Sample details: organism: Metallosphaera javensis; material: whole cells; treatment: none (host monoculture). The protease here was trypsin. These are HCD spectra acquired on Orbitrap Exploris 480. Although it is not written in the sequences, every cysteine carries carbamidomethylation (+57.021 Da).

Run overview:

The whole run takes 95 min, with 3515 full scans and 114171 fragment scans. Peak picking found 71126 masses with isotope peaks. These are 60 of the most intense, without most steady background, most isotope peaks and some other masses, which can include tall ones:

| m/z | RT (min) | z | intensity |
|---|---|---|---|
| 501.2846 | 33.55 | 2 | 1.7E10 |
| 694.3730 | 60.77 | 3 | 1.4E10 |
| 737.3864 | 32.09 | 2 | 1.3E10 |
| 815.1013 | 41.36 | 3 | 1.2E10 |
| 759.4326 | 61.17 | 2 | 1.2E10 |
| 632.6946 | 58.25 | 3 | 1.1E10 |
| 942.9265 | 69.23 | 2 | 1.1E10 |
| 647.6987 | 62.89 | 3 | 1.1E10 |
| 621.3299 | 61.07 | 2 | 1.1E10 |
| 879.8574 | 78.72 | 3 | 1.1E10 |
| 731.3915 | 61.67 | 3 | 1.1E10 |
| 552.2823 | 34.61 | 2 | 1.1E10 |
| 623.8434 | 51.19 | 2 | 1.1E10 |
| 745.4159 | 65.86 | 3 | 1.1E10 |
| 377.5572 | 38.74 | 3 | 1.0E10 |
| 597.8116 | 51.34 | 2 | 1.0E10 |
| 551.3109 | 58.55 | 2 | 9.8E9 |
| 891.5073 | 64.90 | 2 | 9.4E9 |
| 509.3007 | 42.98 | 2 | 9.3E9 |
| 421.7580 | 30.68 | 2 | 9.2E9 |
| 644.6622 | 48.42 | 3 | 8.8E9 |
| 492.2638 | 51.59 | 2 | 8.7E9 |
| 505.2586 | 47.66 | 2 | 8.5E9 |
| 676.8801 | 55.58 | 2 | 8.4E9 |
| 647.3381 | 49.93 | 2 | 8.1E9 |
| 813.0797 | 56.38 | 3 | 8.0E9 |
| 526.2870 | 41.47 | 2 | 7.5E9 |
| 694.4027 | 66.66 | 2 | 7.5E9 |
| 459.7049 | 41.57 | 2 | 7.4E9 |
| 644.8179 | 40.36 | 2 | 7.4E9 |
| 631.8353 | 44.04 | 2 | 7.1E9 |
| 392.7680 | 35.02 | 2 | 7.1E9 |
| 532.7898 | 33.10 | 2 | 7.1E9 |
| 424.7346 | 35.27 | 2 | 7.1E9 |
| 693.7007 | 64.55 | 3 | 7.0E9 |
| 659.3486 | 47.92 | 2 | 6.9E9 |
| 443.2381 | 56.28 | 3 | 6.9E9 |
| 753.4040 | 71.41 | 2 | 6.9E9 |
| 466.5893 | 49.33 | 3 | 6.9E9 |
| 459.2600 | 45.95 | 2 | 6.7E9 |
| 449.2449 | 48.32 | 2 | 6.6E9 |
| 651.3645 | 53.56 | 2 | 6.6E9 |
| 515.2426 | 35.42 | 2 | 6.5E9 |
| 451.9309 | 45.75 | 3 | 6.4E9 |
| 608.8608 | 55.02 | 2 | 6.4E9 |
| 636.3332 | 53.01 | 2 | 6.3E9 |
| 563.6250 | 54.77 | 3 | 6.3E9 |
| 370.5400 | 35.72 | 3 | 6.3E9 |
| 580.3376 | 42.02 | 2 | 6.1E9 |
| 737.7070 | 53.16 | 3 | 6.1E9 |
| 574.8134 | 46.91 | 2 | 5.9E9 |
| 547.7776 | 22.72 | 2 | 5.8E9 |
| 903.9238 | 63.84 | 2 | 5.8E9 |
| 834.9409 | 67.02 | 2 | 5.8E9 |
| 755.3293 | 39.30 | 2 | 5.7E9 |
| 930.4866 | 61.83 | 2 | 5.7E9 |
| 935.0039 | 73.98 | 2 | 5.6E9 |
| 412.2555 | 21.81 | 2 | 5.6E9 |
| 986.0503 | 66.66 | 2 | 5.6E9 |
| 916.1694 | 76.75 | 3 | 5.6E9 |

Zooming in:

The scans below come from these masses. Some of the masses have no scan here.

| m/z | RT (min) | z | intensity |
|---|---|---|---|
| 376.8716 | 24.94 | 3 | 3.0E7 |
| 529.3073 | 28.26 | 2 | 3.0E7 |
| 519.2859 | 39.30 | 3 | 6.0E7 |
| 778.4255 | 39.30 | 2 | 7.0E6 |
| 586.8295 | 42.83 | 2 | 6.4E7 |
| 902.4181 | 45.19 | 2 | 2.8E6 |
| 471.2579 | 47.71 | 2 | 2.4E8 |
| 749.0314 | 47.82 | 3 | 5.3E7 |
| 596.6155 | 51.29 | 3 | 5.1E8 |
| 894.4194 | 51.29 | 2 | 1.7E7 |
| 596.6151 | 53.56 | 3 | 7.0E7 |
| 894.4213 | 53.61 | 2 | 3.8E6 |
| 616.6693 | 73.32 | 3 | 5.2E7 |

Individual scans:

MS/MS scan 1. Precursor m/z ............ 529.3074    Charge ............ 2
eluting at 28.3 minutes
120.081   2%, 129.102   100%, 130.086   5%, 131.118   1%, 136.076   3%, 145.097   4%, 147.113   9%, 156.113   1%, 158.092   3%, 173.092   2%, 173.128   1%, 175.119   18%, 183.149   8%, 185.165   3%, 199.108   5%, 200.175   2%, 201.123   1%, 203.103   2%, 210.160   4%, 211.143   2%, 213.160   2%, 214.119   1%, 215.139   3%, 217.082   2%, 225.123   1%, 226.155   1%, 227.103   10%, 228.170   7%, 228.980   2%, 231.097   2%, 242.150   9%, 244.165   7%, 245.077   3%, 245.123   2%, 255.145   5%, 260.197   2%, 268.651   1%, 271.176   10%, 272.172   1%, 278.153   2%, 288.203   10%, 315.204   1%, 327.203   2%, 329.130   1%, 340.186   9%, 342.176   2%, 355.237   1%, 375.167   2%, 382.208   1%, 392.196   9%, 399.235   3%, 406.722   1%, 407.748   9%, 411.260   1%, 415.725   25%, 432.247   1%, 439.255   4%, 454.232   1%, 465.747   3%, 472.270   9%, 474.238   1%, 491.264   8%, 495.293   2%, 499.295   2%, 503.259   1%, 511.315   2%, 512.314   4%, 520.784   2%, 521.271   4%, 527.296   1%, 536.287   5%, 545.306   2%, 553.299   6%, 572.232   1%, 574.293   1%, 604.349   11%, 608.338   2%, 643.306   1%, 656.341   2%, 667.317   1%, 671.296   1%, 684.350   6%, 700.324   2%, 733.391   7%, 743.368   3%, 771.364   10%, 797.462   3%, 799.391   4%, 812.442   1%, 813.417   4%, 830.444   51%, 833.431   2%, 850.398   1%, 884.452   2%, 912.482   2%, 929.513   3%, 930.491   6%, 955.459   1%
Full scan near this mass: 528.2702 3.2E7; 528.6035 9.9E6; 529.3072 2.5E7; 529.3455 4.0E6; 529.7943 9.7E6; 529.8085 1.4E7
Peptide call: KVPEIVNMK, 99%
Marked peaks:
129.102,y1-H2O
830.444,y7
415.725,y7++
604.349,y5
147.113,y1
340.186,int PEI
392.196,y3
491.264,y4
228.170,b2
733.391,y6
553.299,int PEIVN
130.086,y1-NH3
439.255,int VPEI
210.160,b2-H2O
813.417,y7-NH3
929.513,y8
278.153,y2
912.482,y8-NH3
211.143,b2-NH3
375.167,y3-NH3
200.175,a2
327.203,int IVN
474.238,y4-NH3
406.722,y7-H2O++

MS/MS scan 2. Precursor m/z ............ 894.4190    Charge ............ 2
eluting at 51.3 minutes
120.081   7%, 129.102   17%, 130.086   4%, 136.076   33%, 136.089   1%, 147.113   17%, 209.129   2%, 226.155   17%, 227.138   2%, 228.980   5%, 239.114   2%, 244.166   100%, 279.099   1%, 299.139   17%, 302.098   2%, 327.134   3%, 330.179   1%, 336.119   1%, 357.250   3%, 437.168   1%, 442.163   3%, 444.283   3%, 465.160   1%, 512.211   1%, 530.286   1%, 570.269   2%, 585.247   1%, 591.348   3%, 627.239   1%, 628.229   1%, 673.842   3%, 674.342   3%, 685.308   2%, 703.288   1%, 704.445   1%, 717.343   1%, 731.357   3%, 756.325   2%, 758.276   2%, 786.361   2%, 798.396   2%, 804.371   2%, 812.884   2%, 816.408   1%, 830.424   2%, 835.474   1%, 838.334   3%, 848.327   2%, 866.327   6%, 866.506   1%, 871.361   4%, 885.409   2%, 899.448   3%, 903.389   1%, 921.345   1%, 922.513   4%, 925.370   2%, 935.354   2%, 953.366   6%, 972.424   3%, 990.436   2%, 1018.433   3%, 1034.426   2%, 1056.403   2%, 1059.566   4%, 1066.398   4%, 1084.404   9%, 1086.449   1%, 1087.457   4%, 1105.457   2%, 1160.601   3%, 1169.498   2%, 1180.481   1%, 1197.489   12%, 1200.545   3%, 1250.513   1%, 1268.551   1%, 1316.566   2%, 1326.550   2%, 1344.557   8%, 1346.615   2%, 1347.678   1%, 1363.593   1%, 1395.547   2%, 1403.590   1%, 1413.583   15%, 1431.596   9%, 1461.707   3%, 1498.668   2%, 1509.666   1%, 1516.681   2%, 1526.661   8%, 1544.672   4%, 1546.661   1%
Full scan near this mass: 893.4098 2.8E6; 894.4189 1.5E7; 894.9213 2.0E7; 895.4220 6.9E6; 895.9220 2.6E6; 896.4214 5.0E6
Peptide call: YYDGETHSMLFSIPK, 99%
Marked peaks:
244.166,y2
136.076,imm(Y)
147.113,y1
129.102,y1-H2O
226.155,y2-H2O
299.139,a2
1413.583,b12-H2O
1197.489,b10
1084.404,b9
1431.596,b12
1526.661,b13-H2O
1344.557,b11
120.081,imm(F)
953.366,b8
866.327,b7
130.086,y1-NH3
1066.398,b9-H2O
1059.566,y9
922.513,y8
1544.672,b13
357.250,y3
838.334,a7
731.357,y13++
1461.707,y13
327.134,b2
444.283,y4
442.163,b3
591.348,y5
674.342,y12++ M+1
673.842,y12++
812.884,y14++
1516.681,a13
1169.498,a10
239.114,int TH
935.354,b8-H2O
302.098,int DGE
1316.566,a11
848.327,b7-H2O
227.138,y2-NH3
804.371,y14-NH3++
1056.403,a9
925.370,a8
1326.550,b11-H2O
885.409,precursor-H2O++
336.119,int YDG
628.229,b5
530.286,y9++
835.474,y7
465.160,int YDGE
279.099,int YD
1403.590,a12

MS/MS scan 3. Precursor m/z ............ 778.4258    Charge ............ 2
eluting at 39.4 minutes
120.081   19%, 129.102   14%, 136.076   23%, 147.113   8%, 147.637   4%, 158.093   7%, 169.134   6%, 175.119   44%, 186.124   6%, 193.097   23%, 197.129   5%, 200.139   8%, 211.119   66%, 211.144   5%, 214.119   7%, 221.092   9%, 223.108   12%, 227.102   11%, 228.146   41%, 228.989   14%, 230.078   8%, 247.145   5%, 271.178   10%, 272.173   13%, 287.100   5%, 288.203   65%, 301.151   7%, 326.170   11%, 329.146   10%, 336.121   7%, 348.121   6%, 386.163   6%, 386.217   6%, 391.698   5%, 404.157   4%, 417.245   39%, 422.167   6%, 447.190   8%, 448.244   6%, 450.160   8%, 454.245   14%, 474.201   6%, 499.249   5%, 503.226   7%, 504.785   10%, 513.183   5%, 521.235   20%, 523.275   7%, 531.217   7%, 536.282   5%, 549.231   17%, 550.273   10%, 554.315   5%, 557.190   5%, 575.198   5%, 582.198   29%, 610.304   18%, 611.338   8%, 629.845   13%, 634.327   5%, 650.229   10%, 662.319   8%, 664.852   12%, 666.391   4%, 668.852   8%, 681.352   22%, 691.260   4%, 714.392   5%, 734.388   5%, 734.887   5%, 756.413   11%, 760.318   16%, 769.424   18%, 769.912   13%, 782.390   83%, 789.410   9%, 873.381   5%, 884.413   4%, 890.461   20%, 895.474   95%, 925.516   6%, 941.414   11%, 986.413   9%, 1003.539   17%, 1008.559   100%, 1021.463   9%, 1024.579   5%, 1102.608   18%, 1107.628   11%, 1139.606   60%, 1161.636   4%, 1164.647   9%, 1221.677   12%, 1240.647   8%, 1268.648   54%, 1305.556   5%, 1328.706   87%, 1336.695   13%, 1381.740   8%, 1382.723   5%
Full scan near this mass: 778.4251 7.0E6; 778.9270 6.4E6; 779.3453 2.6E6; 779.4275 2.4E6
Peptide call: ARPEVITSAVDEIR, 99%
Marked peaks:
1328.706,y12
211.119,b2-NH3
288.203,y2
1139.606,b11
1268.648,b12
175.119,y1
228.146,b2
417.245,y3
890.461,y8
1102.608,y10
769.424,precursor-H2O++
1003.539,y9
454.245,b4
769.912,precursor-NH3++
664.852,y12++
326.170,int PEV
271.178,y2-NH3
789.410,y7
1381.740,b13
1240.647,a12
158.093,y1-NH3
925.516,b9
1024.579,b10
734.887,y13-NH3++ M+1
734.388,y13-NH3++
536.282,b5-NH3
666.391,b6

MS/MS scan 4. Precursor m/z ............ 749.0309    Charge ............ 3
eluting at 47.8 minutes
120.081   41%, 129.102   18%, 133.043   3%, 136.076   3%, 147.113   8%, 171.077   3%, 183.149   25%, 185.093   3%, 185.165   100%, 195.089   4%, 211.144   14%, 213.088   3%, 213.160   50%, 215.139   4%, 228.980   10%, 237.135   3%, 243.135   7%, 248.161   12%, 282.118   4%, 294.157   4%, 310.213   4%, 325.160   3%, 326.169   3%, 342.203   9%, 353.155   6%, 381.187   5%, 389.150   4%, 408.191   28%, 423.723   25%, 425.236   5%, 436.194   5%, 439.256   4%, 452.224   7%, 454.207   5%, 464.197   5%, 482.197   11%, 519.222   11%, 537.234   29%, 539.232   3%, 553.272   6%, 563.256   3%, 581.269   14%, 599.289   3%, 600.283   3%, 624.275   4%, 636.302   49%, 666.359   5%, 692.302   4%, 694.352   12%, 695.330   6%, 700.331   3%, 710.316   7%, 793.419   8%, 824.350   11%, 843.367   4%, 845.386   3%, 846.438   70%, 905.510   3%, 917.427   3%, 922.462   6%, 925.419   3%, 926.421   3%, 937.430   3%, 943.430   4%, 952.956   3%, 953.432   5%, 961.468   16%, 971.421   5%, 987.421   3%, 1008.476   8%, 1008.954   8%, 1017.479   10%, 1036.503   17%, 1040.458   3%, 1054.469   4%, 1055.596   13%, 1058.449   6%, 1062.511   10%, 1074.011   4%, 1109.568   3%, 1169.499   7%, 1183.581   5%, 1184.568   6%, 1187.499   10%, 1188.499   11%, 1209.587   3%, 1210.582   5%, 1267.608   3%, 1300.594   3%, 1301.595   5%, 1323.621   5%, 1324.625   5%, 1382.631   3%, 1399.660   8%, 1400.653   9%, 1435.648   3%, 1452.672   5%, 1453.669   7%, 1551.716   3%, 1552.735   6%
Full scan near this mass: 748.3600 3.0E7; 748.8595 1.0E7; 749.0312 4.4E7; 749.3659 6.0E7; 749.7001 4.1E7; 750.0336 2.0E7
Peptide call: VLEASGHVENFTDPIVECTK, 99%
Marked peaks:
185.165,a2
846.438,y7
213.160,b2
636.302,y5
120.081,imm(F)
537.234,y4
408.191,y3
183.149,int PI-CO
423.723,y7++
129.102,y1-H2O
1036.503,b10
961.468,y8
211.144,int PI
694.352,b7
248.161,y2
519.222,y4-H2O
1062.511,y9
342.203,b3
1400.653,b13 M+1
147.113,y1
1399.660,b13
793.419,b8
243.135,int LE
1453.669,y12 M+1
922.462,b9
353.155,int ASGH
381.187,int SGHV
1324.625,y11 M+1
1323.621,y11
666.359,a7
1452.672,y12
1210.582,y10 M+1
1183.581,b11
425.236,int DPIV
215.139,int LE-CO
310.213,int PIV
282.118,int SGH
294.157,int GHV
195.089,int GH
439.256,int PIVE
389.150,int VEC
1382.631,b13-NH3
326.169,int DPI
1209.587,y10
599.289,int PIVEC
213.088,int DP
700.331,b13++
133.043,imm(C(cam))
237.135,int HV
185.093,int DP-CO
1435.648,y12-NH3

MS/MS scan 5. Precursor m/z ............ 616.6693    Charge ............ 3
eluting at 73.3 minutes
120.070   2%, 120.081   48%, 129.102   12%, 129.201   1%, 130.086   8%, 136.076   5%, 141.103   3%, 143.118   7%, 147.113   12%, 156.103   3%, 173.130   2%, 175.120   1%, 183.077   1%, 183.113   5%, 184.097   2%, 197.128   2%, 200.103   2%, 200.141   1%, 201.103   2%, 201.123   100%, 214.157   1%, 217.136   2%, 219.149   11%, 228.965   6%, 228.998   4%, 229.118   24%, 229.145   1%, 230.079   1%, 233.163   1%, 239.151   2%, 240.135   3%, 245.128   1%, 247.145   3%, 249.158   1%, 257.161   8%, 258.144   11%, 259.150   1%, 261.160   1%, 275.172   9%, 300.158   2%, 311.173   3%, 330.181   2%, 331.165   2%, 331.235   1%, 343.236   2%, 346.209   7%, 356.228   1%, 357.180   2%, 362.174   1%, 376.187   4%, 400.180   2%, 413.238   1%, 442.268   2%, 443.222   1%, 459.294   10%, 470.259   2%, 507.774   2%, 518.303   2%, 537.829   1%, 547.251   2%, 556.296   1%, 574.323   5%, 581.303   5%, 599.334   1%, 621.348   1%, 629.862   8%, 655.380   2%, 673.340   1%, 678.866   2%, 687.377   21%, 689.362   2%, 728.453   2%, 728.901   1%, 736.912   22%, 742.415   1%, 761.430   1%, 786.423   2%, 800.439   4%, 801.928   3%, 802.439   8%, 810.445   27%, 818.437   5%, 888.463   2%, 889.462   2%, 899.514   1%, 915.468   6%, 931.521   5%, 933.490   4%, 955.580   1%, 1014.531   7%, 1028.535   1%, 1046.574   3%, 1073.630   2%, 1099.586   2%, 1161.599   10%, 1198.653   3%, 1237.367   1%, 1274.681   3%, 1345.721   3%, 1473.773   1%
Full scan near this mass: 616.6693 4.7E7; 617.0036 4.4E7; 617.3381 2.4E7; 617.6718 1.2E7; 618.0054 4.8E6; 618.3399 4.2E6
Peptide call: DLFVDNAK(+14.02)IMIDLAQK, 85%; else other, 15%
Marked peaks:
201.123,a2
120.081,imm(F)
810.445,y14++
229.118,b2
736.912,y13++
687.377,y12++
129.102,y1-H2O
147.113,y1
258.144,y2-NH3
219.149,int FV-CO
1161.599,b10
459.294,y4
275.172,y2
629.862,y11++
257.161,y2-H2O
130.086,y1-NH3
346.209,y3
818.437,y7
581.303,b10++
574.323,y5
931.521,y8
800.439,y7-H2O
376.187,b3
247.145,int FV
1274.681,b11
801.928,y14-NH3++
442.268,y4-NH3
200.103,int AQ
1073.630,y9
300.158,int DLA
400.180,int VDNA
678.866,y12-NH3++
214.157,int AK(+14.02)
621.348,y11-NH3++
413.238,int IDLA
362.174,int FVD
261.160,int LF
230.079,int DN

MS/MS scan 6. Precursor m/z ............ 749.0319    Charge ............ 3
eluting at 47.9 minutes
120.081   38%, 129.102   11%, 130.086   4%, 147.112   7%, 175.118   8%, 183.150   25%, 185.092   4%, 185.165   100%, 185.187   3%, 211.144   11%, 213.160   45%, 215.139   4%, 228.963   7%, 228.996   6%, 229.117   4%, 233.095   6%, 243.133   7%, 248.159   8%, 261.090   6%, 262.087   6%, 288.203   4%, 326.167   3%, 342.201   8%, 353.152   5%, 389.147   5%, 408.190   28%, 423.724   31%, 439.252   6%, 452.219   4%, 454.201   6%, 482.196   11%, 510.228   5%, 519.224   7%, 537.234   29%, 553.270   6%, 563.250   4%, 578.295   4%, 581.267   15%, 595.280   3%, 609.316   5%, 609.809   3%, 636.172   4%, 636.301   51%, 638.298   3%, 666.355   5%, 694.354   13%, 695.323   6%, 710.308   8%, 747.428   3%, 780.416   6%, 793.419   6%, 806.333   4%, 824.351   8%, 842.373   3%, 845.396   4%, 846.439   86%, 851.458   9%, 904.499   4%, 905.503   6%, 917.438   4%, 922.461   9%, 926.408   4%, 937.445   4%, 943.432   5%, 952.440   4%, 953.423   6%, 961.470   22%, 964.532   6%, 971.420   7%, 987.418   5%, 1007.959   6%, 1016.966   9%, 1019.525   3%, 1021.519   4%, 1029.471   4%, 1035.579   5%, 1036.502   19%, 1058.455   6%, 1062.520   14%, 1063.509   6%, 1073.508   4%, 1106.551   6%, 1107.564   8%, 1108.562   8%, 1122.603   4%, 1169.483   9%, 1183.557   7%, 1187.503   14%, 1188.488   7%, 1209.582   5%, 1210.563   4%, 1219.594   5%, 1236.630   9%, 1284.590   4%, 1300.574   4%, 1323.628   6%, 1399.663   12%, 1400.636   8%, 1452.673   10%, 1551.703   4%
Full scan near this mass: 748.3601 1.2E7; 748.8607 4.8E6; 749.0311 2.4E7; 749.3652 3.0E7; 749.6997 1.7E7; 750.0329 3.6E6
Same precursor as scan 4 and at about the same time. Recurring here: scan 4's y5, y7, y7++, y8, y9, y10, y11 and y12.
Peptide call: VLEASGHVENFTDPIVECTK, 99%
Marked peaks:
185.165,a2
846.439,y7
636.301,y5
213.160,b2
120.081,imm(F)
423.724,y7++
537.234,y4
408.190,y3
183.150,int PI-CO
961.470,y8
1036.502,b10
1062.520,y9
694.354,b7
1399.663,b13
211.144,int PI
129.102,y1-H2O
1452.673,y12
1016.966,y18++
922.461,b9
342.201,b3
248.159,y2
243.133,int LE
147.112,y1
519.224,y4-H2O
1183.557,b11
1007.959,y18-H2O++
1323.628,y11
439.252,int PIVE
262.087,int CT
793.419,b8
943.432,y17-H2O++
666.355,a7
389.147,int VEC
1209.582,y10
130.086,y1-NH3
215.139,int LE-CO
1073.508,y19++
229.117,int VE
952.440,y17++

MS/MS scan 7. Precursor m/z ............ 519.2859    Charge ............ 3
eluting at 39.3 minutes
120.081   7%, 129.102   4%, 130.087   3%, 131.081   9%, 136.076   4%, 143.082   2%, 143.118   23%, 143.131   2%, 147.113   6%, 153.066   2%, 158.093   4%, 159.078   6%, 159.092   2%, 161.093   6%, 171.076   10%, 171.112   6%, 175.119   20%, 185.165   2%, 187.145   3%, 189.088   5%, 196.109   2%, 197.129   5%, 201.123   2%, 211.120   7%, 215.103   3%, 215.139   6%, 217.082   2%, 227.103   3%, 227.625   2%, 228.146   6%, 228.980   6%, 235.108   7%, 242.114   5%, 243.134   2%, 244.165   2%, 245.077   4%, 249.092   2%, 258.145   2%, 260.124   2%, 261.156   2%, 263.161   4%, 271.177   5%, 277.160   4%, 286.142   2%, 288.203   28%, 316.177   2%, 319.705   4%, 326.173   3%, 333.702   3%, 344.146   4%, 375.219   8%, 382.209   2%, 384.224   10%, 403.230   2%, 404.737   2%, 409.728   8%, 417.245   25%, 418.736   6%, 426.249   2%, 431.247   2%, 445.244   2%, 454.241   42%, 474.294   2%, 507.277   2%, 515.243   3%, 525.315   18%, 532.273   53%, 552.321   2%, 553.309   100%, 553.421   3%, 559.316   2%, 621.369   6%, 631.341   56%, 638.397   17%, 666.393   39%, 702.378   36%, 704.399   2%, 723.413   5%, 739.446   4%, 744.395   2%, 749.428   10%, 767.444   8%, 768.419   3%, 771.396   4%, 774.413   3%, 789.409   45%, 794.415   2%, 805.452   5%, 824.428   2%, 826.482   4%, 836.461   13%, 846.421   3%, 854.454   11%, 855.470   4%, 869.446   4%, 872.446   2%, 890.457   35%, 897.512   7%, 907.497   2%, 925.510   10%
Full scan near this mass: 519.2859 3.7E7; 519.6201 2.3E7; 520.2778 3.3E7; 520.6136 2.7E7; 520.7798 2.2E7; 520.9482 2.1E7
The same neutral mass as scan 3, at another charge and at about the same time. Shared peaks include that scan's b4, b6, b9, y1, y2, y3, y7 and y8.
Peptide call: ARPEVITSAVDEIR, 99%
Marked peaks:
553.309,b5
631.341,y5
532.273,y4
789.409,y7
454.241,b4
666.393,b6
702.378,y6
890.457,y8
288.203,y2
417.245,y3
143.118,int AV-CO
175.119,y1
525.315,a5
638.397,a6
836.461,b8-H2O
749.428,b7-H2O
171.076,int TS-H2O
925.510,b9
384.224,b7++
131.081,int SA-CO
375.219,b7-H2O++
767.444,b7
897.512,a9
211.120,b2-NH3
228.146,b2
171.112,int AV
215.139,int IT
161.093,int TS-CO
159.078,int SA
418.736,b8-H2O++
197.129,int IT-H2O
242.114,int TSA-H2O
271.177,y2-NH3
189.088,int TS
245.077,int DE
771.396,y7-H2O
277.160,b5++
158.093,y1-NH3
739.446,a7
344.146,int VDE
187.145,int IT-CO
333.702,b6++
227.103,int PE
215.103,int VD
515.243,y4-NH3
326.173,int PEV
316.177,y5++
260.124,int TSA
217.082,int DE-CO
907.497,b9-H2O
227.625,b4++
258.145,int SAV
426.249,a4
243.134,int EI
872.446,y8-H2O
286.142,int AVD

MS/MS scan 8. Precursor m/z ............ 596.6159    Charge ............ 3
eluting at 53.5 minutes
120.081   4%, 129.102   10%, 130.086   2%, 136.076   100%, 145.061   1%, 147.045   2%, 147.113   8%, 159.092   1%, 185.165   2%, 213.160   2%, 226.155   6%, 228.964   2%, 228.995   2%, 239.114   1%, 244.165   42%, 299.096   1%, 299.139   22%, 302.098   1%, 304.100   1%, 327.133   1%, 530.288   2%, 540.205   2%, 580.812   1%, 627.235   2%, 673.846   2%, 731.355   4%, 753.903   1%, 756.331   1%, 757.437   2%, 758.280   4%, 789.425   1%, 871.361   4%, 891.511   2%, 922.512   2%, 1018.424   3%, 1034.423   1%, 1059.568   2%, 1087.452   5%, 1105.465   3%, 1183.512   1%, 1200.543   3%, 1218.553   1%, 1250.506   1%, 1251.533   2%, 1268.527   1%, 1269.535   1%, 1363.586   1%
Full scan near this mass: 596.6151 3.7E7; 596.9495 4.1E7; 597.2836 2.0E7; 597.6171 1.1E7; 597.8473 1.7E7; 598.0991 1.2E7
The same neutral mass as scan 2, in a different charge state, but 2 min later. Recurring here: scan 2's b2, y1, y2, y8, y9, y9++, y12++ and y13++.
Peptide call: YYDGETHSMLFSIPK, 99%
Marked peaks:
136.076,imm(Y)
244.165,y2
299.139,a2
129.102,y1-H2O
147.113,y1
226.155,y2-H2O
120.081,imm(F)
731.355,y13++
922.512,y8
673.846,y12++
130.086,y1-NH3
530.288,y9++
1059.568,y9
327.133,b2
302.098,int DGE
239.114,int TH
580.812,y10++

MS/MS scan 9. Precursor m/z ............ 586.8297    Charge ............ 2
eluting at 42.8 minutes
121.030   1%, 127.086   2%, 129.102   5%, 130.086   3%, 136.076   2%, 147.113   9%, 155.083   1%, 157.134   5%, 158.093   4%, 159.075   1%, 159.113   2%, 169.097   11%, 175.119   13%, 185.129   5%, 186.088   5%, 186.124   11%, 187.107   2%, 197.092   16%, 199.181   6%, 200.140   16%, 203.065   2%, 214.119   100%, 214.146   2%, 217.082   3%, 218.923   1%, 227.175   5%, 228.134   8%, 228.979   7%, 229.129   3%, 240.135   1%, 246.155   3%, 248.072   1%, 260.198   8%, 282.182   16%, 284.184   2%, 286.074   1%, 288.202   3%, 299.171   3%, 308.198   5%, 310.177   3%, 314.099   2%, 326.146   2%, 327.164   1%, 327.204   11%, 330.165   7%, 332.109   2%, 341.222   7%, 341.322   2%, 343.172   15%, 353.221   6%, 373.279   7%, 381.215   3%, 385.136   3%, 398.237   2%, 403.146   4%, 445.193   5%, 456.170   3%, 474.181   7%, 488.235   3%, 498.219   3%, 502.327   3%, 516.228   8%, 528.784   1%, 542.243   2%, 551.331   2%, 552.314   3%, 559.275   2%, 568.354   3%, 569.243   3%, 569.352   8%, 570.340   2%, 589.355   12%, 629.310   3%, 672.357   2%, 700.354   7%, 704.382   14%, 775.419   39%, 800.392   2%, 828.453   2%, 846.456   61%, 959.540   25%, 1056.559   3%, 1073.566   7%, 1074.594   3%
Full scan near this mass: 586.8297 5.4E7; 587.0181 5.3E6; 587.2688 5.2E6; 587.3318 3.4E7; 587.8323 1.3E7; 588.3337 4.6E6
Peptide call: VNIAADSELIK, 99%
Marked peaks:
214.119,b2
846.456,y8
775.419,y7
959.540,y9
200.140,int NI-CO
197.092,b2-NH3
704.382,y6
589.355,y5
327.204,b3
186.124,a2
147.113,y1
260.198,y2
228.134,int NI
373.279,y3
330.165,int SEL
1073.566,y10
199.181,int LI-CO
227.175,int LI
445.193,int DSEL
185.129,int IA
157.134,int IA-CO
129.102,y1-H2O
403.146,int ADSE
130.086,y1-NH3
310.177,b3-NH3
299.171,int NIA
381.215,b4-NH3
217.082,int SE
502.327,y4
1056.559,y10-NH3
332.109,int DSE
398.237,b4
314.099,int DSE-H2O
800.392,b8
203.065,int DS
828.453,y8-H2O
528.784,y10-NH3++

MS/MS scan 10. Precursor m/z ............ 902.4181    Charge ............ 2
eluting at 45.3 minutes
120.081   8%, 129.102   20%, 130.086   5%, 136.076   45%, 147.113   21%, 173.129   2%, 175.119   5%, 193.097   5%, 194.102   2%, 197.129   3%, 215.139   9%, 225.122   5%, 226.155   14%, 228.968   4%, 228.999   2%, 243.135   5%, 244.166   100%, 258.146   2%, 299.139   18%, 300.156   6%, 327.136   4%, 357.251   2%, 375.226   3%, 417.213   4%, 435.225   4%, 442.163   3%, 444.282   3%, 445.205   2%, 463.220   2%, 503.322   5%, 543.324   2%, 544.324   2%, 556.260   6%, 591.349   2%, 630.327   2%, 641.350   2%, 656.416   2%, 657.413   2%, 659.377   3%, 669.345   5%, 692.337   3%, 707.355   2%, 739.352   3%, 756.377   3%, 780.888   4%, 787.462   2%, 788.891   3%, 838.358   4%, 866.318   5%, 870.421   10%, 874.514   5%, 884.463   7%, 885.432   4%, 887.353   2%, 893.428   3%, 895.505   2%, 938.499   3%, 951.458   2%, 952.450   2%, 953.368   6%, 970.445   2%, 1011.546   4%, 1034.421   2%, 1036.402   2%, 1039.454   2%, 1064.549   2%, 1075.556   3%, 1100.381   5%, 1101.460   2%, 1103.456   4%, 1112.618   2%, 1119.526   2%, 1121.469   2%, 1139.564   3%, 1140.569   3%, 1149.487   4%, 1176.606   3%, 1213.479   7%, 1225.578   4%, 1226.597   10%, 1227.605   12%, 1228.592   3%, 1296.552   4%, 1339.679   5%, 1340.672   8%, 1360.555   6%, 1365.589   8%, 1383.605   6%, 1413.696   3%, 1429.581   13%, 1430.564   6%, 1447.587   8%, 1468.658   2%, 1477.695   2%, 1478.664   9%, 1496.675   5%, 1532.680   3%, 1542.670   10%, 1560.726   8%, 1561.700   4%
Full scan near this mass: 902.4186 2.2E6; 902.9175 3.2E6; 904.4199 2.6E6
Against scan 8, the neutral mass is about 16.00 Da heavier. Recurring here: scan 8's b2, y1 and y2. Shifted by that mass, divided by the ion's charge: that scan's y8 to 938.499, y9 to 1075.556, y13++ to 739.352.
Peptide call: YYDGETHSM(+15.99)LFSIPK, 99%
Marked peaks:
244.166,y2
136.076,imm(Y)
147.113,y1
129.102,y1-H2O
299.139,a2
226.155,y2-H2O
1429.581,b12-H2O
870.421,precursor-CH4SO++
1542.670,b13-H2O
1447.587,b12
120.081,imm(F)
1213.479,b10
1360.555,b11
953.368,b8
130.086,y1-NH3
866.318,b7
1100.381,b9
1496.675,b13-CH4SO
1296.552,b11-CH4SO
1149.487,b10-CH4SO
327.136,b2
442.163,b3
938.499,y8
739.352,y13++
1075.556,y9
1413.696,y13-CH4SO
1176.606,y10
444.282,y4
1036.402,b9-CH4SO
591.349,y5
1477.695,y13
357.251,y3
707.355,y13-CH4SO++

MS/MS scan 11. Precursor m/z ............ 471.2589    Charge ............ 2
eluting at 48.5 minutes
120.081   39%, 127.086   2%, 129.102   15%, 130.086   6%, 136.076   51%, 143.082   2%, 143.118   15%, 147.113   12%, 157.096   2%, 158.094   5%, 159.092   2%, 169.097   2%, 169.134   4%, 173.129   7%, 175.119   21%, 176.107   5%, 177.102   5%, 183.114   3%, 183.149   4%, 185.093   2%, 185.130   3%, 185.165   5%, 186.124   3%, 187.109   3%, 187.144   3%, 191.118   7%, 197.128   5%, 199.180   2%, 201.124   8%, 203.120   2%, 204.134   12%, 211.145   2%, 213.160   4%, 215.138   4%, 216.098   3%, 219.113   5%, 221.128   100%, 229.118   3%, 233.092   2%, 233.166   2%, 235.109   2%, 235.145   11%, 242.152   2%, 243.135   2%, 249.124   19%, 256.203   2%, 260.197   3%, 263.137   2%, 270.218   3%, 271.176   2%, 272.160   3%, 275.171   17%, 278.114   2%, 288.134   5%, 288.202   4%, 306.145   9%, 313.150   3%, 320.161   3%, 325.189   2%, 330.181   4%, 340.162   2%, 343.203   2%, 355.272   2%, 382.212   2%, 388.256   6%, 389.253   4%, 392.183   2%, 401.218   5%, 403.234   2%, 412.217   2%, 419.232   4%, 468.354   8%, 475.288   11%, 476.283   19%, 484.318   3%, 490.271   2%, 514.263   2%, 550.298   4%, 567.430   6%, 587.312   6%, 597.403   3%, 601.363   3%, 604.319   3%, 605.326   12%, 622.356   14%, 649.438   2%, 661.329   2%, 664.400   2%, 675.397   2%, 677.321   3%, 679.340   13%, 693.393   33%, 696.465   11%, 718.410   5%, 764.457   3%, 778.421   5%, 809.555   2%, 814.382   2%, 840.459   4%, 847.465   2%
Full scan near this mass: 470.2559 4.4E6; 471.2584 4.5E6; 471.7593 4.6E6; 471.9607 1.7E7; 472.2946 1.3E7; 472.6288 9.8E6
Peptide call: TFAFSLAGK, 99%
Marked peaks:
221.128,a2
120.081,imm(F)
693.393,y7
249.124,b2
275.171,y3
129.102,y1-H2O
622.356,y6
605.326,y6-NH3
204.134,y2
147.113,y1
475.288,y5
306.145,int AFS
201.124,int SL
173.129,int SL-CO
191.118,int FA-CO
130.086,y1-NH3
388.256,y4
288.134,int AFS-H2O
219.113,int FA
840.459,y8
419.232,int AFSL
187.109,y2-NH3
186.124,y2-H2O
183.114,int SL-H2O
320.161,b3
272.160,int SLA
185.130,int LA
242.152,int LAG
235.109,int FS
412.217,y8-NH3++

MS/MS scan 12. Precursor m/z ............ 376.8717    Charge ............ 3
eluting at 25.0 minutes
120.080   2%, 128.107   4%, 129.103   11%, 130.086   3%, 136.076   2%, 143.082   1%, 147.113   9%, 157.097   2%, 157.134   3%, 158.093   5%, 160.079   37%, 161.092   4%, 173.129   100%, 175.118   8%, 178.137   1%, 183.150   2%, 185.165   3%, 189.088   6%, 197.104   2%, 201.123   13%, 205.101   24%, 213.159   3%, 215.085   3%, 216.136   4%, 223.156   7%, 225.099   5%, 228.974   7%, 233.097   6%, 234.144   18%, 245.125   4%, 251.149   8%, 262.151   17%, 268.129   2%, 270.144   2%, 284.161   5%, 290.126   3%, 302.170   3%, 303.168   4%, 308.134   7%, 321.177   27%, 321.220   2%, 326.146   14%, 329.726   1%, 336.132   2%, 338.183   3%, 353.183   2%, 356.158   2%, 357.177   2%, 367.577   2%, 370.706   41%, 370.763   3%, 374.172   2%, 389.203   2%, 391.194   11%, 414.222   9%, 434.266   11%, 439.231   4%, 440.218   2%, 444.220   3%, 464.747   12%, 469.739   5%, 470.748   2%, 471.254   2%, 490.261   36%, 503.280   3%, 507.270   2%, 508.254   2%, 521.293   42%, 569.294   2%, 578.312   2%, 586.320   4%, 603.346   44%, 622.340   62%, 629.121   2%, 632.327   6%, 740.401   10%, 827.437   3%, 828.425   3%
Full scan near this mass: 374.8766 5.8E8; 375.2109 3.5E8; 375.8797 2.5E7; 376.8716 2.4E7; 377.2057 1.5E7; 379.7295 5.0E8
Peptide call: unknown

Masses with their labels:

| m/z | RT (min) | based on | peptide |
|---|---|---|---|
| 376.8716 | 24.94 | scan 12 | unknown |
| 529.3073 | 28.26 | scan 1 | KVPEIVNMK |
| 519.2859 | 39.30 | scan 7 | ARPEVITSAVDEIR |
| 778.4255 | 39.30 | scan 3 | ARPEVITSAVDEIR |
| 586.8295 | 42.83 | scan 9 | VNIAADSELIK |
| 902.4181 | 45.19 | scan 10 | YYDGETHSM(+15.99)LFSIPK |
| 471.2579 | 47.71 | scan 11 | TFAFSLAGK |
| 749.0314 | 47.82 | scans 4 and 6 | VLEASGHVENFTDPIVECTK |
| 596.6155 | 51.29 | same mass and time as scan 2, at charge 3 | YYDGETHSMLFSIPK |
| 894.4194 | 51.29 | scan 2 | YYDGETHSMLFSIPK |
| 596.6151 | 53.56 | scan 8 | YYDGETHSMLFSIPK |
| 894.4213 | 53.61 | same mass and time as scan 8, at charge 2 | YYDGETHSMLFSIPK |
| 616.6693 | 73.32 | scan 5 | DLFVDNAK(+14.02)IMIDLAQK |